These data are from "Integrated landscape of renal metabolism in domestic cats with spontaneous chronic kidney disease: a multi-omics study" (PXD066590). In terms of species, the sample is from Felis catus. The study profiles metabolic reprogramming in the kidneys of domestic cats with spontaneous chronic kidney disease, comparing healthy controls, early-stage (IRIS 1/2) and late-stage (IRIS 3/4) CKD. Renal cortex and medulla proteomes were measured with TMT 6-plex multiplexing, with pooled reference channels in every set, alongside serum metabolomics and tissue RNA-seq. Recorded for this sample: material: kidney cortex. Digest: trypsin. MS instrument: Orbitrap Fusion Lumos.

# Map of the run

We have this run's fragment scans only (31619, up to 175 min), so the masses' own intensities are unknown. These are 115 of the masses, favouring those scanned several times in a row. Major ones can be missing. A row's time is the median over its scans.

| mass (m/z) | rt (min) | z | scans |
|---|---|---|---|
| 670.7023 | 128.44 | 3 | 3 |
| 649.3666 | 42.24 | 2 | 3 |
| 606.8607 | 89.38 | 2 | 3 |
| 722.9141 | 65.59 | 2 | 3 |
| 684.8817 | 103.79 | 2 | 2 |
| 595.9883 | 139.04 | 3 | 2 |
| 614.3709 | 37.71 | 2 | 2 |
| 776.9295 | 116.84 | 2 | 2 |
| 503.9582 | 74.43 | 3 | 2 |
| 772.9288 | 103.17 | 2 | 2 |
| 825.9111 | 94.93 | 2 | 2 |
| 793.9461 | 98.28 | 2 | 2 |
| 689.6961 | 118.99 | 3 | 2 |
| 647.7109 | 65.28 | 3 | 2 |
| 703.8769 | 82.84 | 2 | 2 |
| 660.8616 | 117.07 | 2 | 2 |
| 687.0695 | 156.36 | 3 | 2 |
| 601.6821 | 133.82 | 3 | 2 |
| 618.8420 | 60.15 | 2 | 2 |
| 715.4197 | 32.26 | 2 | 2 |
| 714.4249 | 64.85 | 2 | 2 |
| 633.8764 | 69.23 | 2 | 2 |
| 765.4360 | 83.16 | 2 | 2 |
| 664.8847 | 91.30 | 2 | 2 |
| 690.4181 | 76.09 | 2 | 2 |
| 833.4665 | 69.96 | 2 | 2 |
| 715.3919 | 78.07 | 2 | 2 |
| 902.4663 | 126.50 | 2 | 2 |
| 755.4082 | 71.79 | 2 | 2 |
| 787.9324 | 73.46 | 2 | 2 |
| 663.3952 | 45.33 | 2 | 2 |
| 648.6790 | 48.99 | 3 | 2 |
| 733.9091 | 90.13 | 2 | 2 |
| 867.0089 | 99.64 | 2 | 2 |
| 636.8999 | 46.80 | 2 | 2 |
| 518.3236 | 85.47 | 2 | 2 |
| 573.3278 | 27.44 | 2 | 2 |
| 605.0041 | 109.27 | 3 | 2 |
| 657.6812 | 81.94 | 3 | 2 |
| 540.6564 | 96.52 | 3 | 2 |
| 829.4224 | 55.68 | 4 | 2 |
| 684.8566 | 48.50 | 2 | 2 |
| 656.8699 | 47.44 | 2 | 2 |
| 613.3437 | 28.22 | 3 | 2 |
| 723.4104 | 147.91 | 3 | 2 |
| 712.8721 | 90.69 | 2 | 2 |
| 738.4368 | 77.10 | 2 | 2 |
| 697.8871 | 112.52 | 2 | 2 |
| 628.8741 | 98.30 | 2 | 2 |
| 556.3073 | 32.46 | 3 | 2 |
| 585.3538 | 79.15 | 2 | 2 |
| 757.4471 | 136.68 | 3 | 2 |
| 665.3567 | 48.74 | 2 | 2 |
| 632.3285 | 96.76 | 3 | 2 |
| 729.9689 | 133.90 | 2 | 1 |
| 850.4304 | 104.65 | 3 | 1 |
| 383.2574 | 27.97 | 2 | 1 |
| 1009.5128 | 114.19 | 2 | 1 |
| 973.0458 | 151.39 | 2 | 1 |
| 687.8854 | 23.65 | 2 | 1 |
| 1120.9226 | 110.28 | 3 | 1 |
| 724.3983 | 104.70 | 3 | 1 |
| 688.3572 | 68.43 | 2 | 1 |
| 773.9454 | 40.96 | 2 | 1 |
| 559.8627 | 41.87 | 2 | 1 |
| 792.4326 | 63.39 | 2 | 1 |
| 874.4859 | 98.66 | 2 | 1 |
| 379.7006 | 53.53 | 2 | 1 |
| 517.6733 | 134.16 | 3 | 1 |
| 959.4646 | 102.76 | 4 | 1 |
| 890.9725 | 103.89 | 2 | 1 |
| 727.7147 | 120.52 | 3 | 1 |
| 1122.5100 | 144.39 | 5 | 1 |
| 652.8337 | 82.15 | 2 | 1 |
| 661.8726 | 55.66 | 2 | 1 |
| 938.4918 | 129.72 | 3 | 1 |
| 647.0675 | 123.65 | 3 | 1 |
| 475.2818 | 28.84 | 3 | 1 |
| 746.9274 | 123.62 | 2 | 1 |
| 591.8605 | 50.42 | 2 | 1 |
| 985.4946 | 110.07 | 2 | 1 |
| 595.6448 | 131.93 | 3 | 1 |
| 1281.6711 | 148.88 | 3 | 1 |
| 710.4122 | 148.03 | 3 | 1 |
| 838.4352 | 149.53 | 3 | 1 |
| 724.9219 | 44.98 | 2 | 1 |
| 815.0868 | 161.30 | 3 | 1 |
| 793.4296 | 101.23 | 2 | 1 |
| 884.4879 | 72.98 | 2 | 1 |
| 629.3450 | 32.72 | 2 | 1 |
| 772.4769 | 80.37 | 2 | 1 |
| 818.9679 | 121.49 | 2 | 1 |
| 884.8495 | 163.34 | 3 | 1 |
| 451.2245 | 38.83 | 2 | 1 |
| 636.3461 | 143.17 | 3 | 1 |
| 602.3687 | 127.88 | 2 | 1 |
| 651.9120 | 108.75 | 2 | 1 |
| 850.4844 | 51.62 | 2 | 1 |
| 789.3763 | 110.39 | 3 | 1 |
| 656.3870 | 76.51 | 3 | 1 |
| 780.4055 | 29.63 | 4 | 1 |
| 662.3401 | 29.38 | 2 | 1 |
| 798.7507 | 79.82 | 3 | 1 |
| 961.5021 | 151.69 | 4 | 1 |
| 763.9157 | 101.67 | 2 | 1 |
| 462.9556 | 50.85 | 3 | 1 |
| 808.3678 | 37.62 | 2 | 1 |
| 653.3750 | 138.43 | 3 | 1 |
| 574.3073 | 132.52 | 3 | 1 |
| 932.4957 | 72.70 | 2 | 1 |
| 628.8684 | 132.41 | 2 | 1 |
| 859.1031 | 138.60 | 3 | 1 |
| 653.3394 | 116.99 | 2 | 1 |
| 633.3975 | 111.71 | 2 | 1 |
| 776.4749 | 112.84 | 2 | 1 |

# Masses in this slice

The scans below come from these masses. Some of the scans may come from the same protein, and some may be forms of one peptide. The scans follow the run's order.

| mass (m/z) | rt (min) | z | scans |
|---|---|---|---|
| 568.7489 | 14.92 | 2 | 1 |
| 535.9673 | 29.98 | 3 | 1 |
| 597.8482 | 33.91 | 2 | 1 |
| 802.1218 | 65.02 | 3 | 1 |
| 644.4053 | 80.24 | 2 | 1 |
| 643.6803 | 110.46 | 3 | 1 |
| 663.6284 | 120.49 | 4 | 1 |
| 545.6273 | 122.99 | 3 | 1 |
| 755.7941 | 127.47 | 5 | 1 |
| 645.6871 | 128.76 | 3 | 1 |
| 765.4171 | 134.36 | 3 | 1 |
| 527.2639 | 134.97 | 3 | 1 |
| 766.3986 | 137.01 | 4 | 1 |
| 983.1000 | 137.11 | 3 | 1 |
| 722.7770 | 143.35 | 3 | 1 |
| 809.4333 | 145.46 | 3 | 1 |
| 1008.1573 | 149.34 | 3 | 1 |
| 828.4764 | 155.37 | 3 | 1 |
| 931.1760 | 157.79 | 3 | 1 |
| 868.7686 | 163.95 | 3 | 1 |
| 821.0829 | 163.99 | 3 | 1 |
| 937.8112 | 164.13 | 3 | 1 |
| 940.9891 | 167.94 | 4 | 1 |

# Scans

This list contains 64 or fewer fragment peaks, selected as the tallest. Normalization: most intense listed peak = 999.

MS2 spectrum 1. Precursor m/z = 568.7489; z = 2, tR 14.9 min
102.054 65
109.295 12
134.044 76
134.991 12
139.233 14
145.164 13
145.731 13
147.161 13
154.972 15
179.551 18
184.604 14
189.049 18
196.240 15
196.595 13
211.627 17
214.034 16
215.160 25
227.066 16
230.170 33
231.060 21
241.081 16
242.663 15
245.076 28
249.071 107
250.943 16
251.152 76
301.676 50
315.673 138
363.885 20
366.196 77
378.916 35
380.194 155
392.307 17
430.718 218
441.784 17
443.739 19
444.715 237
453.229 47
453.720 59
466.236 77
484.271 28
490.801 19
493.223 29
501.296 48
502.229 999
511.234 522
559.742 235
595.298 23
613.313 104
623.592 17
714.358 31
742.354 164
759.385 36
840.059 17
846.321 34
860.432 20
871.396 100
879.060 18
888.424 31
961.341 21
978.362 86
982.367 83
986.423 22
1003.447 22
Sequences that fit:
#1 [TMT6plex]-RDEEEDD	0.85
#2 something else	0.15
From: ATPase inhibitor, mitochondrial (A0ABI7ZT71)
Assignments:
134.044: y1
249.071: y2
501.296: b2
759.385: b4
380.194: b4²⁺
888.424: b5
444.715: b5²⁺
1003.447: b6
502.229: b6²⁺
231.060: y2-H2O
484.271: b2-NH3
613.313: b3-NH3
742.354: b4-NH3
871.396: b5-NH3
986.423: b6-NH3
493.223: b6-H2O²⁺
860.432: a5
559.742: p-H2O²⁺
227.066: int DE-H2O
245.076: int DE
102.054: Imm-E
230.170: tag ion

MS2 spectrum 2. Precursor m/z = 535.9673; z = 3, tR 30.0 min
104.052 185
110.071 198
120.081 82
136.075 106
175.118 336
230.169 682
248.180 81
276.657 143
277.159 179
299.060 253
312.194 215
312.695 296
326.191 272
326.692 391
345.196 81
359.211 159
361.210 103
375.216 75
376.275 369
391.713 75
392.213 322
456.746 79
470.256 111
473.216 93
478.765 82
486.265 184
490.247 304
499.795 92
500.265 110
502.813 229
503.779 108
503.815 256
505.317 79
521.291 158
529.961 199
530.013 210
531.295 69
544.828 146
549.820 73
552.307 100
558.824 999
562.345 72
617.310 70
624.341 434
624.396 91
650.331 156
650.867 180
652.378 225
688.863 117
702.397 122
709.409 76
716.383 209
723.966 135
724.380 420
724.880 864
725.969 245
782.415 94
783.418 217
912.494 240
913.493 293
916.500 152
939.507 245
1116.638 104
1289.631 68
Sequences that fit:
#1 [TMT6plex]-EMPATK[TMT6plex]PSMR	0.95
From: Aminoglycoside phosphotransferase domain-containing protein (ACAD10, A0ABI8ACX2)
Assignments:
175.118: y1
624.341: y9²⁺
359.211: b1
490.247: b2
1116.638: b6
558.824: b6²⁺
650.867: b8²⁺
716.383: b9²⁺
473.216: y4-NH3
549.820: b6-H2O²⁺
529.961: p-H2O³⁺
104.052: Imm-M
230.169: tag ion

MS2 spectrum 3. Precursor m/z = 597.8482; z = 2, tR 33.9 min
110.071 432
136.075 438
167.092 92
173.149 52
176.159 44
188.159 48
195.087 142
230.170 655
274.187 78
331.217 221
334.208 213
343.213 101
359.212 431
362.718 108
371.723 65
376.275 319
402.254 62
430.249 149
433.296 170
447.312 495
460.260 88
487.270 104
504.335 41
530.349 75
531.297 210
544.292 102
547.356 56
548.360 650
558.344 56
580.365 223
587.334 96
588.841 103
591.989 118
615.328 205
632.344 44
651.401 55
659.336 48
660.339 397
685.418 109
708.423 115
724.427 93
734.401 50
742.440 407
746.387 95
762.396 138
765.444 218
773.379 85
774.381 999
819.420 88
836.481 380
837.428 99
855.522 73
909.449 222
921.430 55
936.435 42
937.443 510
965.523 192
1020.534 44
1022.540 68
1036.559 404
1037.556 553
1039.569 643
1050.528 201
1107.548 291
Sequences that fit:
#1 [TMT6plex]-EAGGAFGK[TMT6plex]	0.99
From: ATPase inhibitor, mitochondrial (A0ABI7ZT71)
Assignments:
376.275: y1
433.296: y2
580.365: y3
651.401: y4
708.423: y5
765.444: y6
836.481: y7
359.212: b1
430.249: b2
487.270: b3
544.292: b4
615.328: b5
762.396: b6
819.420: b7
331.217: a1
402.254: a2
587.334: a5
734.401: a6
588.841: p-H2O²⁺
230.170: tag ion

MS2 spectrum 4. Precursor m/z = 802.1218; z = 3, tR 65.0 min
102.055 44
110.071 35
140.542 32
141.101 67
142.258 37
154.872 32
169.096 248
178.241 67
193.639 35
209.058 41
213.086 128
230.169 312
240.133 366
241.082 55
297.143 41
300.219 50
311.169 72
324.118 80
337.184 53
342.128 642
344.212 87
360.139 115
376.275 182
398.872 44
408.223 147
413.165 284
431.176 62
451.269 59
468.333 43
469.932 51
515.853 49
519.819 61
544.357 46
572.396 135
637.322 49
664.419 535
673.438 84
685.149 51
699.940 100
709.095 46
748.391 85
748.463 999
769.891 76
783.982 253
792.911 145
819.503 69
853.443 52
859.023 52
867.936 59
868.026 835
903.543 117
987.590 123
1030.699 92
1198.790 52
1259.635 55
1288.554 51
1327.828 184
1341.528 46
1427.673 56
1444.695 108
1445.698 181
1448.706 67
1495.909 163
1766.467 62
Sequences that fit:
#1 [Acetyl]-SETAPAAPAAPAPAEK[TMT6plex]TPVK[TMT6plex]	0.99
From: H15 domain-containing protein (H1-4, A0ABI7XXE7)
Assignments:
376.275: y1
572.396: y3
673.438: y4
1030.699: y5
515.853: y5²⁺
1327.828: y8
664.419: y8²⁺
699.940: y9²⁺
1495.909: y10
748.463: y10²⁺
783.982: y11²⁺
819.503: y12²⁺
868.026: y13²⁺
903.543: y14²⁺
987.590: y16²⁺
360.139: b3
431.176: b4
859.023: y13-H2O²⁺
241.082: b2-H2O
342.128: b3-H2O
413.165: b4-H2O
102.055: a1
141.101: int AP-CO
169.096: int AP
240.133: int APA
311.169: int APAA
337.184: int PAAP
408.223: int PAAPA
230.169: tag ion

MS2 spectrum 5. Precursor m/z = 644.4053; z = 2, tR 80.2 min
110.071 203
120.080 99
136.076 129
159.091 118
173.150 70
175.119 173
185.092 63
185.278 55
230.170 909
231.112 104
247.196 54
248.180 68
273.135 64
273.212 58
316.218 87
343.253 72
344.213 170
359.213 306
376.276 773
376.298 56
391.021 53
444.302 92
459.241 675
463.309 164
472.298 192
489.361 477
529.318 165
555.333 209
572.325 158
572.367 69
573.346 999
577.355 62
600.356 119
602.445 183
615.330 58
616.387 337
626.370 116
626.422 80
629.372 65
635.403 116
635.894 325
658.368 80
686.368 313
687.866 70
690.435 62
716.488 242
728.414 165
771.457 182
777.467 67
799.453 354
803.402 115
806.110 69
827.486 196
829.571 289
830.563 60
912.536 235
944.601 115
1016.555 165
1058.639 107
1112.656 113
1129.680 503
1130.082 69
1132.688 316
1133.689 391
Sequences that fit:
#1 [TMT6plex]-NDINILK[TMT6plex]	0.99
From: Golgi apparatus protein 1 (GLG1, A0ABI7W0W0)
Assignments:
376.276: y1
489.361: y2
602.445: y3
716.488: y4
829.571: y5
944.601: y6
344.213: b1
459.241: b2
572.325: b3
686.368: b4
799.453: b5
912.536: b6
316.218: a1
771.457: a5
635.403: p-H2O²⁺
635.894: p-NH3²⁺
230.170: tag ion

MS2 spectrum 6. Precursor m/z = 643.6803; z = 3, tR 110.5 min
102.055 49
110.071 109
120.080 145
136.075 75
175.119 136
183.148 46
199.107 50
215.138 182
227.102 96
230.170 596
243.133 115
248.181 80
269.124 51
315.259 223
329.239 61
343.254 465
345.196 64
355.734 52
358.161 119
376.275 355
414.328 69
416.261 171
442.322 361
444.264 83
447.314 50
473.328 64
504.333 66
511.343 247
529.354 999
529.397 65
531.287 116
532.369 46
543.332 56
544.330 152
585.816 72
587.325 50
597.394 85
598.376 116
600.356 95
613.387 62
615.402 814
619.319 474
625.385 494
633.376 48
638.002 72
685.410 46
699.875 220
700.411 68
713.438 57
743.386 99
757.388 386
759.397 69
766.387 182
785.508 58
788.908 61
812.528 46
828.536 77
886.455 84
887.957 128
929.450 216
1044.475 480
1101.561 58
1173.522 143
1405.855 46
Sequences that fit:
#1 [TMT6plex]-VDVERDNLLDDLQR	0.99
From: Desmin (DES, A0ABI7XZW9)
Assignments:
175.119: y1
416.261: y3
531.287: y4
759.397: y6
1101.561: y9
743.386: y12²⁺
329.239: b1
444.264: b2
543.332: b3
585.816: b8²⁺
699.875: b10²⁺
757.388: b11²⁺
638.002: p-NH3³⁺
102.055: Imm-E
230.170: tag ion

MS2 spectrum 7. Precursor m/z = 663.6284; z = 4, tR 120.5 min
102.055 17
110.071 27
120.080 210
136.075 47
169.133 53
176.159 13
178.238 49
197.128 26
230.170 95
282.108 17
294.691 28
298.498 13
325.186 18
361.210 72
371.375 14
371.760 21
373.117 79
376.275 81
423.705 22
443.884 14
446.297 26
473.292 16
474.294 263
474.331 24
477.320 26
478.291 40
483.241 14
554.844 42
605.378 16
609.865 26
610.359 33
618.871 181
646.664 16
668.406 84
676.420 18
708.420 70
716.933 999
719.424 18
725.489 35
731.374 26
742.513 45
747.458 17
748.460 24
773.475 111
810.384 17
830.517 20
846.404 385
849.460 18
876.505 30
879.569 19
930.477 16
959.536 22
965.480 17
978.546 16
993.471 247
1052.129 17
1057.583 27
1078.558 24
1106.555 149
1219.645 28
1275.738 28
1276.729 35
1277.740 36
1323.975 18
Sequences that fit:
#1 [TMT6plex]-MIPC[Carbamidomethyl]DFLIPVQTQHPIRK[TMT6plex]	0.99
From: Glucose-6-phosphate isomerase (GPI, A0ABI7XMM7)
Assignments:
376.275: y1
742.513: y4
371.760: y4²⁺
879.569: y5
554.844: y7²⁺
618.871: y8²⁺
668.406: y9²⁺
716.933: y10²⁺
478.291: y10³⁺
773.475: y11²⁺
361.210: b1
474.294: b2
731.374: b4
846.404: b5
993.471: b6
1106.555: b7
1219.645: b8
725.489: y4-NH3
609.865: y8-H2O²⁺
610.359: y8-NH3²⁺
708.420: y10-NH3²⁺
446.297: a2
965.480: a6
1078.558: a7
169.133: int PV-CO
197.128: int PV
325.186: int PVQ
373.117: int PC[Carbamidomethyl]D
110.071: Imm-H
120.080: Imm-F
230.170: tag ion

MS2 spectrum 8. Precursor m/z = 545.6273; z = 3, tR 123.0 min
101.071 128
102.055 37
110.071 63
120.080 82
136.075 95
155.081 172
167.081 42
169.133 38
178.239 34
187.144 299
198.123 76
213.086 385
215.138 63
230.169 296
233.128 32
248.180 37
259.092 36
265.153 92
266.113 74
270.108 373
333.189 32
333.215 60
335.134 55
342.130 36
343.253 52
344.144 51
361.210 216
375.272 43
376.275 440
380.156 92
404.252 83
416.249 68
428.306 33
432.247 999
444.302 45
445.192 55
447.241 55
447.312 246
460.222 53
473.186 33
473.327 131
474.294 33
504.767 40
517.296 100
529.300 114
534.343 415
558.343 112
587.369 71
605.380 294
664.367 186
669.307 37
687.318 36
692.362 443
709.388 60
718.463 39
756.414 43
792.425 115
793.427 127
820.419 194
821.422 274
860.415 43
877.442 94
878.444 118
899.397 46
Sequences that fit:
#1 TIDDLEETLASAK[TMT6plex]	0.99
From: Tropomyosin 2 (TPM2, A0ABI7X2V9)
Assignments:
376.275: y1
447.312: y2
534.343: y3
605.380: y4
718.463: y5
215.138: b2
445.192: b4
687.318: b6
587.369: y4-H2O
669.307: b6-H2O
899.397: b8-H2O
187.144: a2
344.144: int IDD
473.186: int DDLE
102.055: Imm-E
230.169: tag ion

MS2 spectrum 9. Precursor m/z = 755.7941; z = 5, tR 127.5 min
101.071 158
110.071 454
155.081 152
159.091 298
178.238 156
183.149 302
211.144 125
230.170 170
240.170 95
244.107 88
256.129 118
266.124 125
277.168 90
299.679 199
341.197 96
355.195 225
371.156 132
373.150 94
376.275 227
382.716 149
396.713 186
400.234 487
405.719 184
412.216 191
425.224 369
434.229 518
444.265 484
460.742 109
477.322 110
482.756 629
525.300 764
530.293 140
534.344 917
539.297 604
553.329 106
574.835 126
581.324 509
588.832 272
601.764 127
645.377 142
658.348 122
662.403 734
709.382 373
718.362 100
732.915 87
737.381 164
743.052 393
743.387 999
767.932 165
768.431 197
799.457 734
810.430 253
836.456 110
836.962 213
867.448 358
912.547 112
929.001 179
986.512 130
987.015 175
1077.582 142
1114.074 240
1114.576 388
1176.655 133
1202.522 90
Sequences that fit:
#1 [TMT6plex]-VDHQTGPIVWGEPGTN[Deamidated]GQHAFYQLIHQGTK[TMT6plex]	0.95
From: Glucose-6-phosphate isomerase (GPI, A0ABI7XMM7)
Assignments:
376.275: y1
477.322: y2
534.344: y3
662.403: y4
799.457: y5
400.234: y5²⁺
912.547: y6
767.932: y11²⁺
836.456: y12²⁺
929.001: y14²⁺
986.512: y15²⁺
1114.074: y18²⁺
743.052: y18³⁺
444.265: b2
581.324: b3
709.382: b4
355.195: b4²⁺
810.430: b5
405.719: b5²⁺
867.448: b6
434.229: b6²⁺
482.756: b7²⁺
1077.582: b8
539.297: b8²⁺
1176.655: b9
588.832: b9²⁺
645.377: y4-NH3
396.713: b5-H2O²⁺
425.224: b6-H2O²⁺
530.293: b8-H2O²⁺
553.329: a3
155.081: int GP
183.149: int PI-CO
211.144: int PI
244.107: int WG
256.129: int TGP
266.124: int HQ
371.156: int PGTN[Deamidated]
373.150: int WGE
101.071: Imm-Q
110.071: Imm-H
159.091: Imm-W
230.170: tag ion
743.387: y18³⁺ 13C
768.431: y11²⁺ 13C
836.962: y12²⁺ 13C
987.015: y15²⁺ 13C
1114.576: y18²⁺ 13C

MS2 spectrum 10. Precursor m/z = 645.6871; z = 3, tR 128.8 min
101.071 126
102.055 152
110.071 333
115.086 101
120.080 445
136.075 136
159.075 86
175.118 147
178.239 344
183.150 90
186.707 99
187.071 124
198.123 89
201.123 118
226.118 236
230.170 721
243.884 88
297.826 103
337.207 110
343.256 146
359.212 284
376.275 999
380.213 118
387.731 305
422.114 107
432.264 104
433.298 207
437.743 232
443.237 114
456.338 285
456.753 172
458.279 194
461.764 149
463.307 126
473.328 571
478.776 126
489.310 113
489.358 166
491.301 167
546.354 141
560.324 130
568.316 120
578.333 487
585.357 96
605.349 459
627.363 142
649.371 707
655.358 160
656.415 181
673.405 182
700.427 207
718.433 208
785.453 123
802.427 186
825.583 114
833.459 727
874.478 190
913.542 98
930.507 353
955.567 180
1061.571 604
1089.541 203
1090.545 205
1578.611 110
Sequences that fit:
#1 [TMT6plex]-EVFIDIDPQASDK[TMT6plex]	0.99
From: Protein arginine methyltransferase NDUFAF7 (NDUFAF7, A0ABI7XIX0)
Assignments:
376.275: y1
491.301: y2
578.333: y3
649.371: y4
874.478: y6
437.743: y6²⁺
359.212: b1
458.279: b2
605.349: b3
718.433: b4
833.459: b5
1061.571: b7
560.324: y3-H2O
380.213: y5-H2O²⁺
700.427: b4-H2O
159.075: int AS
198.123: int PQ-CO
226.118: int PQ
101.071: Imm-Q
102.055: Imm-E
120.080: Imm-F
230.170: tag ion

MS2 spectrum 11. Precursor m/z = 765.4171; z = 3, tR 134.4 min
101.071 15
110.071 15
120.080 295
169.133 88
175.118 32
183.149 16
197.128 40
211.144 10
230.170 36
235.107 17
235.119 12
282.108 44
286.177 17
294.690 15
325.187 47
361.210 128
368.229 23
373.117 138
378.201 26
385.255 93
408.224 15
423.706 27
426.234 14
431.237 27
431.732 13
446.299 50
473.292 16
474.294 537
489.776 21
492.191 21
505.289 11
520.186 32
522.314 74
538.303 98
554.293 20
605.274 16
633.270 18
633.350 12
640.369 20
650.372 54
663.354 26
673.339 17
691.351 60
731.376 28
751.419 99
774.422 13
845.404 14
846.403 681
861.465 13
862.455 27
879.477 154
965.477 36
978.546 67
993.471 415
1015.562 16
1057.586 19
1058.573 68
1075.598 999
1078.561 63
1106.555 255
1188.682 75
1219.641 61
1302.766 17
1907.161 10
Relative to scan 7, this peptide measures about 357.26 Da lighter. Shared peaks include that scan's b1, b2, b4, b5, b6, b7 and b8. Shifted by that mass, divided by the ion's charge: that scan's y4 to 385.255 (y3 here), y5 to 522.314 (y4 here), y9²⁺ to 489.776 (y8²⁺ here), y10²⁺ to 538.303 (y9²⁺ here).
Sequences that fit:
#1 [TMT6plex]-MIPC[Carbamidomethyl]DFLIPVQTQHPIR	0.99
From: Glucose-6-phosphate isomerase (GPI, A0ABI7XMM7)
Assignments:
175.118: y1
385.255: y3
522.314: y4
650.372: y5
751.419: y6
879.477: y7
978.546: y8
489.776: y8²⁺
1075.598: y9
538.303: y9²⁺
1188.682: y10
862.455: y14²⁺
361.210: b1
474.294: b2
731.376: b4
846.403: b5
993.471: b6
1106.555: b7
1219.641: b8
368.229: y3-NH3
505.289: y4-NH3
633.350: y5-NH3
861.465: y7-H2O
431.237: y7-H2O²⁺
431.732: y7-NH3²⁺
1057.586: y9-H2O
1058.573: y9-NH3
446.299: a2
965.477: a6
1078.561: a7
169.133: int PV-CO
183.149: int IP-CO
197.128: int PV
211.144: int IP
235.119: int HP
325.187: int PVQ
373.117: int PC[Carbamidomethyl]D
426.234: int PVQT
520.186: int PC[Carbamidomethyl]DF
554.293: int PVQTQ
633.270: int PC[Carbamidomethyl]DFL
691.351: int PVQTQH
101.071: Imm-Q
110.071: Imm-H
120.080: Imm-F
230.170: tag ion

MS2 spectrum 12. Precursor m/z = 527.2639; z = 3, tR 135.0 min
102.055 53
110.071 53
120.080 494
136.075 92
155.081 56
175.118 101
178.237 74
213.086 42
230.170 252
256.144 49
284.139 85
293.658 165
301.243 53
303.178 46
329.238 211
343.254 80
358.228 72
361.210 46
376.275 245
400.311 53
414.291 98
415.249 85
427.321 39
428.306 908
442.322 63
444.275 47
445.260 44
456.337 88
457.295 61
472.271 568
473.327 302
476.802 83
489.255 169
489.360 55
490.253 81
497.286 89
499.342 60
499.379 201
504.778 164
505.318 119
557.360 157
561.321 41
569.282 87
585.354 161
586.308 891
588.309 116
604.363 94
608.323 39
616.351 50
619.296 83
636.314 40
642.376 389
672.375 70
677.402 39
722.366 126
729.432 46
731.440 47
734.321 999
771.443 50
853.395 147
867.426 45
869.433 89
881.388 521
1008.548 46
Sequences that fit:
#1 [TMT6plex]-MEEDFLPWQR	0.99
From: Aminopeptidase (ENPEP, A0ABI7YXB6)
Assignments:
175.118: y1
303.178: y2
489.255: y3
586.308: y4
293.658: y4²⁺
361.210: b1
490.253: b2
619.296: b3
734.321: b4
881.388: b5
569.282: y4-NH3
853.395: a5
102.055: Imm-E
120.080: Imm-F
230.170: tag ion

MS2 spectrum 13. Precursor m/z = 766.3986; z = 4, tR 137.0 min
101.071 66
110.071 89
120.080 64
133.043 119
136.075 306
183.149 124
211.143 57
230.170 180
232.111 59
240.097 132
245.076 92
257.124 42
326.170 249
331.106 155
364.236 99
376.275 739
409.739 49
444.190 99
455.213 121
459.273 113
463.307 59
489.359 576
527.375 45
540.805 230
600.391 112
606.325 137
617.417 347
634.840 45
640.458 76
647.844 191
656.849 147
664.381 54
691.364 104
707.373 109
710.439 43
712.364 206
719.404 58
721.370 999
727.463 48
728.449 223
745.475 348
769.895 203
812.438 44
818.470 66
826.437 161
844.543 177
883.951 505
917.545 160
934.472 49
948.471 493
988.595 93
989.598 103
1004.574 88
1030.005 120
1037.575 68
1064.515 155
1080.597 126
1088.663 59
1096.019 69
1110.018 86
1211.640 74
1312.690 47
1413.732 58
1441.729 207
Sequences that fit:
#1 [TMT6plex]-RGFEVVYMTEPIDEYC[Carbamidomethyl]VQQLK[TMT6plex]	0.99
From: Histidine kinase/HSP90-like ATPase domain-containing protein (HSP90AB1, A0ABI7XV76)
Assignments:
376.275: y1
489.359: y2
617.417: y3
745.475: y4
844.543: y5
1004.574: y6
719.404: b4
818.470: b5
409.739: b5²⁺
917.545: b6
459.273: b6²⁺
1080.597: b7
540.805: b7²⁺
1211.640: b8
606.325: b8²⁺
1312.690: b9
656.849: b9²⁺
1441.729: b10
721.370: b10²⁺
769.895: b11²⁺
826.437: b12²⁺
883.951: b13²⁺
948.471: b14²⁺
1030.005: b15²⁺
1110.018: b16²⁺
600.391: y3-NH3
727.463: y4-H2O
728.449: y4-NH3
1064.515: y15-H2O²⁺
647.844: b9-H2O²⁺
712.364: b10-H2O²⁺
1413.732: a10
183.149: int PI-CO
211.143: int PI
245.076: int DE
257.124: int QQ
326.170: int PID
455.213: int EPID
101.071: Imm-Q
120.080: Imm-F
133.043: Imm-C(cam)
136.075: Imm-Y
230.170: tag ion

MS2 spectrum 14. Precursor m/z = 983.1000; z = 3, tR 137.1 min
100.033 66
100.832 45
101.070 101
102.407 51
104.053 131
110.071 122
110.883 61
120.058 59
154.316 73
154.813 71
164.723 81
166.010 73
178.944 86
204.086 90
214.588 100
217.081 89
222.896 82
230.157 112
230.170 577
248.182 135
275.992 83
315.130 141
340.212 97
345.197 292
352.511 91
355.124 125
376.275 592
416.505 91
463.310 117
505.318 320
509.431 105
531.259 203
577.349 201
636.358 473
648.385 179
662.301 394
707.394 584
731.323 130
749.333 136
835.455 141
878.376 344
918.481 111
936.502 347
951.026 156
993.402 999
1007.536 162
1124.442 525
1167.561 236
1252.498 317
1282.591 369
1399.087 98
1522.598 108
Sequences that fit:
#1 [TMT6plex]-N[Deamidated]ADMSEDMQQDAVDC[Carbamidomethyl]ATQAMEK[TMT6plex]	0.99
From: Dynein light chain (A0ABI7ZLH7)
Assignments:
376.275: y1
505.318: y2
636.358: y3
707.394: y4
835.455: y5
936.502: y6
1007.536: y7
1167.561: y8
1282.591: y9
345.197: b1
531.259: b3
662.301: b4
749.333: b5
878.376: b6
993.402: b7
1124.442: b8
1252.498: b9
918.481: y6-H2O
731.323: b5-H2O
217.081: int SE
315.130: int QDA
101.070: Imm-Q
104.053: Imm-M
230.170: tag ion

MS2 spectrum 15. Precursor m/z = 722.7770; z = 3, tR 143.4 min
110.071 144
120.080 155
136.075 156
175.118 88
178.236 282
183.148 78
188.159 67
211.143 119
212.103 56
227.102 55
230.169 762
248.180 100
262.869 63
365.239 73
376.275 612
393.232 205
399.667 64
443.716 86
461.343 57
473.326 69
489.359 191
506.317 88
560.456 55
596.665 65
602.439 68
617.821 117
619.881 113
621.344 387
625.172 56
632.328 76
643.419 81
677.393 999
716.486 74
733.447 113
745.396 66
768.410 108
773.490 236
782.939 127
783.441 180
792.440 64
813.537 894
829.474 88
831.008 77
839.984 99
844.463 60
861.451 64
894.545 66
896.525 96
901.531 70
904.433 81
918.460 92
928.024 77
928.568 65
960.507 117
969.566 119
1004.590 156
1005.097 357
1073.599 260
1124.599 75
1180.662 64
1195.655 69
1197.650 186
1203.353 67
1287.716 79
Sequences that fit:
#1 [TMT6plex]-YLDFLK[TMT6plex]DPNLIK[TMT6plex]	0.99
From: Aminopeptidase (ENPEP, A0ABI7YXB6)
Assignments:
376.275: y1
489.359: y2
602.439: y3
716.486: y4
813.537: y5
928.568: y6
643.419: y7²⁺
773.490: y9²⁺
831.008: y10²⁺
393.232: b1
506.317: b2
621.344: b3
768.410: b4
619.881: b6²⁺
677.393: b7²⁺
782.939: b9²⁺
365.239: a1
212.103: int PN
733.447: int DFLK[TMT6plex]
120.080: Imm-F
136.075: Imm-Y
230.169: tag ion
783.441: b9²⁺ 13C

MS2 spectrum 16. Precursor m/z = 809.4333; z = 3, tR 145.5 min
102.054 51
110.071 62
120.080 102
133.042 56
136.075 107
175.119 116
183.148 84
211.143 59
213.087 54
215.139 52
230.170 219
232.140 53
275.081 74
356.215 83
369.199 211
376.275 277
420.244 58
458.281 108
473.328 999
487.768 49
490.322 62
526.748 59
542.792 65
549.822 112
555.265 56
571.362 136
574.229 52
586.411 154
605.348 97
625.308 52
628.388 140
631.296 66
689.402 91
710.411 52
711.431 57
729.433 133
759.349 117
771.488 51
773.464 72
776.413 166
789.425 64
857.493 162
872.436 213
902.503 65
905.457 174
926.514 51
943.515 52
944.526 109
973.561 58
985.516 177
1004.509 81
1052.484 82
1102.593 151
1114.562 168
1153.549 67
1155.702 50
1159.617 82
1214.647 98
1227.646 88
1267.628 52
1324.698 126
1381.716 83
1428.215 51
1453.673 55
Sequences that fit:
#1 [TMT6plex]-DLLGTQSTGPLELLQFDHGR	0.99
From: Aminoglycoside phosphotransferase domain-containing protein (ACAD10, A0ABI8ACX2)
Assignments:
175.119: y1
232.140: y2
369.199: y3
631.296: y5
759.349: y6
872.436: y7
985.516: y8
1114.562: y9
1227.646: y10
1324.698: y11
1381.716: y12
458.281: b2
571.362: b3
628.388: b4
729.433: b5
857.493: b6
944.526: b7
1102.593: b9
926.514: b7-H2O
356.215: int LEL
102.054: Imm-E
110.071: Imm-H
120.080: Imm-F
230.170: tag ion
Further peaks fit a co-eluting peptide: [TMT6plex]-FLDGNEM[Oxidation]TLADC[Carbamidomethyl]NLLPK[TMT6plex] (3+, m/z 809.09): y1 376.275, y2 473.328, b2 490.322, y3 586.411, b3 605.348, b5 776.413, b6 905.457, b7 1052.484

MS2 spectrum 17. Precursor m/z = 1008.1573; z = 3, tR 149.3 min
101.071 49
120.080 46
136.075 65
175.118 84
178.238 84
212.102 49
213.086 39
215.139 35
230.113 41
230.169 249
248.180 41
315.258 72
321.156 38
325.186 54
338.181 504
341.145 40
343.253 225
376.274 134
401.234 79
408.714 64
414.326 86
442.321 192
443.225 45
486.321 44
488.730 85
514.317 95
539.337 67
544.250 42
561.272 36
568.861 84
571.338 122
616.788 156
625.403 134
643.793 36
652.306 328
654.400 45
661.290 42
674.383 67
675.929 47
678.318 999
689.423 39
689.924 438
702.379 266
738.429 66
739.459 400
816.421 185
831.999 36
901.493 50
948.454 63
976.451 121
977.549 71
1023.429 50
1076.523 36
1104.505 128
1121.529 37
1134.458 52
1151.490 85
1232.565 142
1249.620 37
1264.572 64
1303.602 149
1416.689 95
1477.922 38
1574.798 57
Sequences that fit:
#1 [TMT6plex]-GNLGMNC[Carbamidomethyl]QQALQTLIQETDPGADYR	0.99
From: Golgi apparatus protein 1 (GLG1, A0ABI7W0W0)
Assignments:
175.118: y1
338.181: y2
678.318: y6
1023.429: y9
1151.490: y10
1264.572: y11
401.234: b2
514.317: b3
571.338: b4
702.379: b5
816.421: b6
976.451: b7
1104.505: b8
1232.565: b9
1303.602: b10
1416.689: b11
321.156: y2-NH3
661.290: y6-NH3
1134.458: y10-NH3
486.321: a3
674.383: a5
948.454: a7
212.102: int QT-H2O
213.086: int DP
215.139: int TL
230.113: int QT
341.145: int DPGA
101.071: Imm-Q
136.075: Imm-Y
230.169: tag ion

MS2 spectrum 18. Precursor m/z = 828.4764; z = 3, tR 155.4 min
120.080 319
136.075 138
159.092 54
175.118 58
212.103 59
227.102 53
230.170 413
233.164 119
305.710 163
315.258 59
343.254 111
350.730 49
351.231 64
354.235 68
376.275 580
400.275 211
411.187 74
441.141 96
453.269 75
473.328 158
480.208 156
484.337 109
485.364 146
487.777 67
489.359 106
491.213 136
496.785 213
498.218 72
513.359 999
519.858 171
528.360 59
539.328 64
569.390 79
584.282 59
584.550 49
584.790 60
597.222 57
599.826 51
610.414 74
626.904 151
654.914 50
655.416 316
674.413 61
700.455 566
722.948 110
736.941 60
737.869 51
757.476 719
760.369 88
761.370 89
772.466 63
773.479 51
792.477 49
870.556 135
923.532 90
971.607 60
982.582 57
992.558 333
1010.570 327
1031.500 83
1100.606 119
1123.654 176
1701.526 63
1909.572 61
Sequences that fit:
#1 [TMT6plex]-LGLPPSESIFLDDLGPNLK[TMT6plex]	0.99
From: Aminoglycoside phosphotransferase domain-containing protein (ACAD10, A0ABI8ACX2)
Assignments:
376.275: y1
489.359: y2
700.455: y4
350.730: y4²⁺
757.476: y5
870.556: y6
1100.606: y8
343.254: b1
400.275: b2
513.359: b3
610.414: b4
923.532: b7
1010.570: b8
1123.654: b9
992.558: b8-H2O
315.258: a1
485.364: a3
982.582: a8
212.103: int PN
411.187: int PPSE
491.213: int FLDD
498.218: int PPSES
120.080: Imm-F
230.170: tag ion

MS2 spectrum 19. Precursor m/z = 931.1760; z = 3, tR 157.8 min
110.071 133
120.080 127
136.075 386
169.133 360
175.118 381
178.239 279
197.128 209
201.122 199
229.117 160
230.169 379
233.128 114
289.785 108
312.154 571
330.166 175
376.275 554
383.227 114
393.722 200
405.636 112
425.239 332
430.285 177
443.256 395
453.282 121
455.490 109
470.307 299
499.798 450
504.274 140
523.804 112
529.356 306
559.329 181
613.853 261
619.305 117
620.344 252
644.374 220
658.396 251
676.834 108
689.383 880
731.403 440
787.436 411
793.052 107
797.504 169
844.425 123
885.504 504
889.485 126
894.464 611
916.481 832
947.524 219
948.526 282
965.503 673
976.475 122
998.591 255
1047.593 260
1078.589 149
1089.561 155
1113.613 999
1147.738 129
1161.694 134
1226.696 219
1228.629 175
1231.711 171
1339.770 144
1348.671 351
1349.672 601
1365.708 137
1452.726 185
Sequences that fit:
#1 [TMT6plex]-TVVC[Carbamidomethyl]PVIDIISADTLAYSSSPVVR	0.99
From: Polypeptide N-acetylgalactosaminyltransferase (GALNT11, A0ABI7ZUJ1)
Assignments:
175.118: y1
470.307: y4
644.374: y6
731.403: y7
894.464: y8
965.503: y9
1078.589: y10
1365.708: y13
1452.726: y14
430.285: b2
529.356: b3
689.383: b4
885.504: b6
998.591: b7
1113.613: b8
1226.696: b9
1339.770: b10
453.282: y4-NH3
1348.671: y13-NH3
169.133: int PV-CO
197.128: int PV
201.122: int IS
229.117: int ID
312.154: int DTL-H2O
330.166: int DTL
383.227: int SPVV
425.239: int PVID
136.075: Imm-Y
230.169: tag ion

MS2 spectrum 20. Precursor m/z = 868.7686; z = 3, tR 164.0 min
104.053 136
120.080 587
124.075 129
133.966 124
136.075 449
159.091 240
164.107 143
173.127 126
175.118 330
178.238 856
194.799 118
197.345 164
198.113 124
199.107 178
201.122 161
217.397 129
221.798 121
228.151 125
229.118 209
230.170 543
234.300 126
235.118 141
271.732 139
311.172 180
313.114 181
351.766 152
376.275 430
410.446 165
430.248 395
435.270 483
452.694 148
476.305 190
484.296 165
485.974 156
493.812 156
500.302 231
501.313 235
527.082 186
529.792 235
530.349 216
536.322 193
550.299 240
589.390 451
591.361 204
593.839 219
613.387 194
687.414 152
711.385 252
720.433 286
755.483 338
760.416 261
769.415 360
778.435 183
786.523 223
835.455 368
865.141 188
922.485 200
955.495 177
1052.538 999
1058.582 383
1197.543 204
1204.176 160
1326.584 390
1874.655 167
Sequences that fit:
#1 [TMT6plex]-VFIMDSC[Carbamidomethyl]DELIPEYLN[Deamidated]FIR	0.99
From: Histidine kinase/HSP90-like ATPase domain-containing protein (HSP90AB1, A0ABI7XV76)
Assignments:
175.118: y1
435.270: y3
550.299: y4
955.495: y7
1052.538: y8
476.305: b2
589.390: b3
720.433: b4
835.455: b5
922.485: b6
1197.543: b8
1326.584: b9
104.053: Imm-M
120.080: Imm-F
136.075: Imm-Y
230.170: tag ion

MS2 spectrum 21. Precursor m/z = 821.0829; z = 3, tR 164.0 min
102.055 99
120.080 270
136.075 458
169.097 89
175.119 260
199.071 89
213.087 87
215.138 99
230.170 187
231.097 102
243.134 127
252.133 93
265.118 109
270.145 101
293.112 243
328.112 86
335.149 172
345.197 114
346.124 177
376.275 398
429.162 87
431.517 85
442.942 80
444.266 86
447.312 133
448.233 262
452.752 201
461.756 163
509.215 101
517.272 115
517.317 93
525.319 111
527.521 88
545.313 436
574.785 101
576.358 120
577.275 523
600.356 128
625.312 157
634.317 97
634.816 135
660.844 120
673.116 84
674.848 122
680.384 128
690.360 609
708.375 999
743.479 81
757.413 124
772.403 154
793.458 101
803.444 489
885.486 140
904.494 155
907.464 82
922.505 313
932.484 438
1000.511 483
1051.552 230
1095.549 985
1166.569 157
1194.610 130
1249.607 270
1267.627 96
Sequences that fit:
#1 [TMT6plex]-DVTYLTEDTVYEILELC[Carbamidomethyl]R	0.99
From: Ubiquitin-protein ligase E3A (UBE3A, A0ABI7XAC8)
Assignments:
175.119: y1
335.149: y2
448.233: y3
577.275: y4
690.360: y5
803.444: y6
932.484: y7
1095.549: y8
1194.610: y9
345.197: b1
444.266: b2
545.313: b3
708.375: b4
922.505: b6
1051.552: b7
1166.569: b8
1267.627: b9
904.494: b6-H2O
1249.607: b9-H2O
517.317: a3
680.384: a4
213.087: int TE-H2O
215.138: int LT
231.097: int TE
243.134: int EI
265.118: int TY
293.112: int YE
328.112: int TED-H2O
346.124: int TED
102.055: Imm-E
136.075: Imm-Y
230.170: tag ion

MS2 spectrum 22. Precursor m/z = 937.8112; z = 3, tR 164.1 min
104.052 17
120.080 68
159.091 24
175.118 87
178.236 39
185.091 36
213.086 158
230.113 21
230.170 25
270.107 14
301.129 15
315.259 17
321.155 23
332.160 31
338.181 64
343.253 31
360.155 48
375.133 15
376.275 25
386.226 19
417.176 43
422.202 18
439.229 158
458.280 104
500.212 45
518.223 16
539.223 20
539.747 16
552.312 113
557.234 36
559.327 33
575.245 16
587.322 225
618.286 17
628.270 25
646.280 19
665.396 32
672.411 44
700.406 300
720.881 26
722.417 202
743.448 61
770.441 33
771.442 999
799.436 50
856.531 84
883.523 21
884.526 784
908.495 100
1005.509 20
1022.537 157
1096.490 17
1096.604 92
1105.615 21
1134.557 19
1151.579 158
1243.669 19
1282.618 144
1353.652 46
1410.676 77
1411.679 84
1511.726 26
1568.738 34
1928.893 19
Sequences that fit:
#1 [TMT6plex]-LDEIAIPDFGTGAMENWGLITYR	0.99
From: Aminopeptidase (ENPEP, A0ABI7YXB6)
Assignments:
175.118: y1
338.181: y2
439.229: y3
552.312: y4
665.396: y5
722.417: y6
908.495: y7
1022.537: y8
1151.579: y9
1282.618: y10
1353.652: y11
1410.676: y12
1511.726: y13
1568.738: y14
343.253: b1
458.280: b2
587.322: b3
700.406: b4
771.442: b5
884.526: b6
1096.604: b8
1243.669: b9
321.155: y2-NH3
422.202: y3-NH3
1005.509: y8-NH3
1134.557: y9-NH3
315.259: a1
559.327: a3
672.411: a4
743.448: a5
856.531: a6
185.091: int PD-CO
213.086: int PD
230.113: int TGA
301.129: int NW
360.155: int PDF
375.133: int MEN
417.176: int PDFG
518.223: int PDFGT
575.245: int PDFGTG
104.052: Imm-M
120.080: Imm-F
159.091: Imm-W
230.170: tag ion
1411.679: y12 13C

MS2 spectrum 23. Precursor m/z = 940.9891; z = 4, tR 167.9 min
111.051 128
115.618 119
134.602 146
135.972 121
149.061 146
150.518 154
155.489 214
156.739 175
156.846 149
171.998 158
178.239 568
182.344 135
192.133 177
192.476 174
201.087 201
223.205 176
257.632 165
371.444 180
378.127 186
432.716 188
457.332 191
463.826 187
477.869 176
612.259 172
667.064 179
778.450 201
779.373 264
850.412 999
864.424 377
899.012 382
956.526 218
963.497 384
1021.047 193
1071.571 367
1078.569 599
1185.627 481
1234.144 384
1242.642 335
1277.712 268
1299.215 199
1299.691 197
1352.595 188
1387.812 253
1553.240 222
Sequences that fit:
#1 [TMT6plex]-TAFDDAIAELDTLN[Deamidated]EDSYK[TMT6plex]DSTLIMQLLR	0.70
#2 [TMT6plex]-TAFDDAIAELDTLNEDSYK[TMT6plex]DSTLIMQLLR selected as M+1	0.15
The 1 Da shift has two readings: isotope or deamidation.
From: 14-3-3 domain-containing protein (YWHAG, A0ABI7WEA2)
Assignments (best match):
899.012: y13²⁺
956.526: y14²⁺
1021.047: y15²⁺
1078.569: y16²⁺
1185.627: y18²⁺
1299.691: y20²⁺
779.373: b5
850.412: b6
963.497: b7
1234.144: y19-H2O²⁺
378.127: int FDD

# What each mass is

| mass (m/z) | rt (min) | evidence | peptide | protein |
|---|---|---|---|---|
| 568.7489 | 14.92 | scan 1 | [TMT6plex]-RDEEEDD | ATPase inhibitor, mitochondrial (A0ABI7ZT71) |
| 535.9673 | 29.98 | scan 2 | [TMT6plex]-EMPATK[TMT6plex]PSMR | ACAD10 |
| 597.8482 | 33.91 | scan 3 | [TMT6plex]-EAGGAFGK[TMT6plex] | ATPase inhibitor, mitochondrial (A0ABI7ZT71) |
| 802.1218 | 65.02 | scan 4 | [Acetyl]-SETAPAAPAAPAPAEK[TMT6plex]TPVK[TMT6plex] | H1-4 |
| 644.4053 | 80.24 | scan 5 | [TMT6plex]-NDINILK[TMT6plex] | GLG1 |
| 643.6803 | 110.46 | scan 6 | [TMT6plex]-VDVERDNLLDDLQR | DES |
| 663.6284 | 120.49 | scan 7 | [TMT6plex]-MIPC[Carbamidomethyl]DFLIPVQTQHPIRK[TMT6plex] | GPI |
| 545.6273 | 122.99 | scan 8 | TIDDLEETLASAK[TMT6plex] | TPM2 |
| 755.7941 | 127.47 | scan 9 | [TMT6plex]-VDHQTGPIVWGEPGTN[Deamidated]GQHAFYQLIHQGTK[TMT6plex] | GPI |
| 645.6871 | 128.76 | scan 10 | [TMT6plex]-EVFIDIDPQASDK[TMT6plex] | NDUFAF7 |
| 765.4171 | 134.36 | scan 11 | [TMT6plex]-MIPC[Carbamidomethyl]DFLIPVQTQHPIR | GPI |
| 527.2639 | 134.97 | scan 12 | [TMT6plex]-MEEDFLPWQR | ENPEP |
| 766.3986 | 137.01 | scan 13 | [TMT6plex]-RGFEVVYMTEPIDEYC[Carbamidomethyl]VQQLK[TMT6plex] | HSP90AB1 |
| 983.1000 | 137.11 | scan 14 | [TMT6plex]-N[Deamidated]ADMSEDMQQDAVDC[Carbamidomethyl]ATQAMEK[TMT6plex] | Dynein light chain (A0ABI7ZLH7) |
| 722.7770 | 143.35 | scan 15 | [TMT6plex]-YLDFLK[TMT6plex]DPNLIK[TMT6plex] | ENPEP |
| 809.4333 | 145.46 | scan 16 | [TMT6plex]-DLLGTQSTGPLELLQFDHGR | ACAD10 |
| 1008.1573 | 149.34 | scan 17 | [TMT6plex]-GNLGMNC[Carbamidomethyl]QQALQTLIQETDPGADYR | GLG1 |
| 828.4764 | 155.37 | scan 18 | [TMT6plex]-LGLPPSESIFLDDLGPNLK[TMT6plex] | ACAD10 |
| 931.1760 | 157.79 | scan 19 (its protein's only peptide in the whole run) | [TMT6plex]-TVVC[Carbamidomethyl]PVIDIISADTLAYSSSPVVR | GALNT11 (rests on one peptide) |
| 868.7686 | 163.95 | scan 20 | [TMT6plex]-VFIMDSC[Carbamidomethyl]DELIPEYLN[Deamidated]FIR | HSP90AB1 |
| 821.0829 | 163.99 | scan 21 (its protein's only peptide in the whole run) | [TMT6plex]-DVTYLTEDTVYEILELC[Carbamidomethyl]R | UBE3A (rests on one peptide) |
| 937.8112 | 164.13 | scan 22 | [TMT6plex]-LDEIAIPDFGTGAMENWGLITYR | ENPEP |
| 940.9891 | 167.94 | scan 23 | [TMT6plex]-TAFDDAIAELDTLN[Deamidated]EDSYK[TMT6plex]DSTLIMQLLR (uncertain) | YWHAG |

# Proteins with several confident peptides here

- Scans 1 and 3: 2 peptides of ATPase inhibitor, mitochondrial (A0ABI7ZT71). These scans cover residues 71-78 and 133-139 of its 139 residues.
- Scans 2, 16 and 18: 3 peptides of Aminoglycoside phosphotransferase domain-containing protein (ACAD10, A0ABI8ACX2). These scans cover residues 201-219, 276-295 and 609-618 of its 803 residues.
- Scans 5 and 17: 2 peptides of Golgi apparatus protein 1 (GLG1, A0ABI7W0W0). These scans cover residues 244-250 and 475-499 of its 1204 residues.
- Scans 7, 9 and 11: 3 peptides of Glucose-6-phosphate isomerase (GPI, A0ABI7XMM7). These scans cover residues 451-498 of its 638 residues.
- Scans 12, 15 and 22: 3 peptides of Aminopeptidase (ENPEP, A0ABI7YXB6). These scans cover residues 341-363, 680-689 and 830-841 of its 952 residues.
- Scans 13 and 20: 2 peptides of Histidine kinase/HSP90-like ATPase domain-containing protein (HSP90AB1, A0ABI7XV76). These scans cover residues 344-362 and 490-510 of its 708 residues.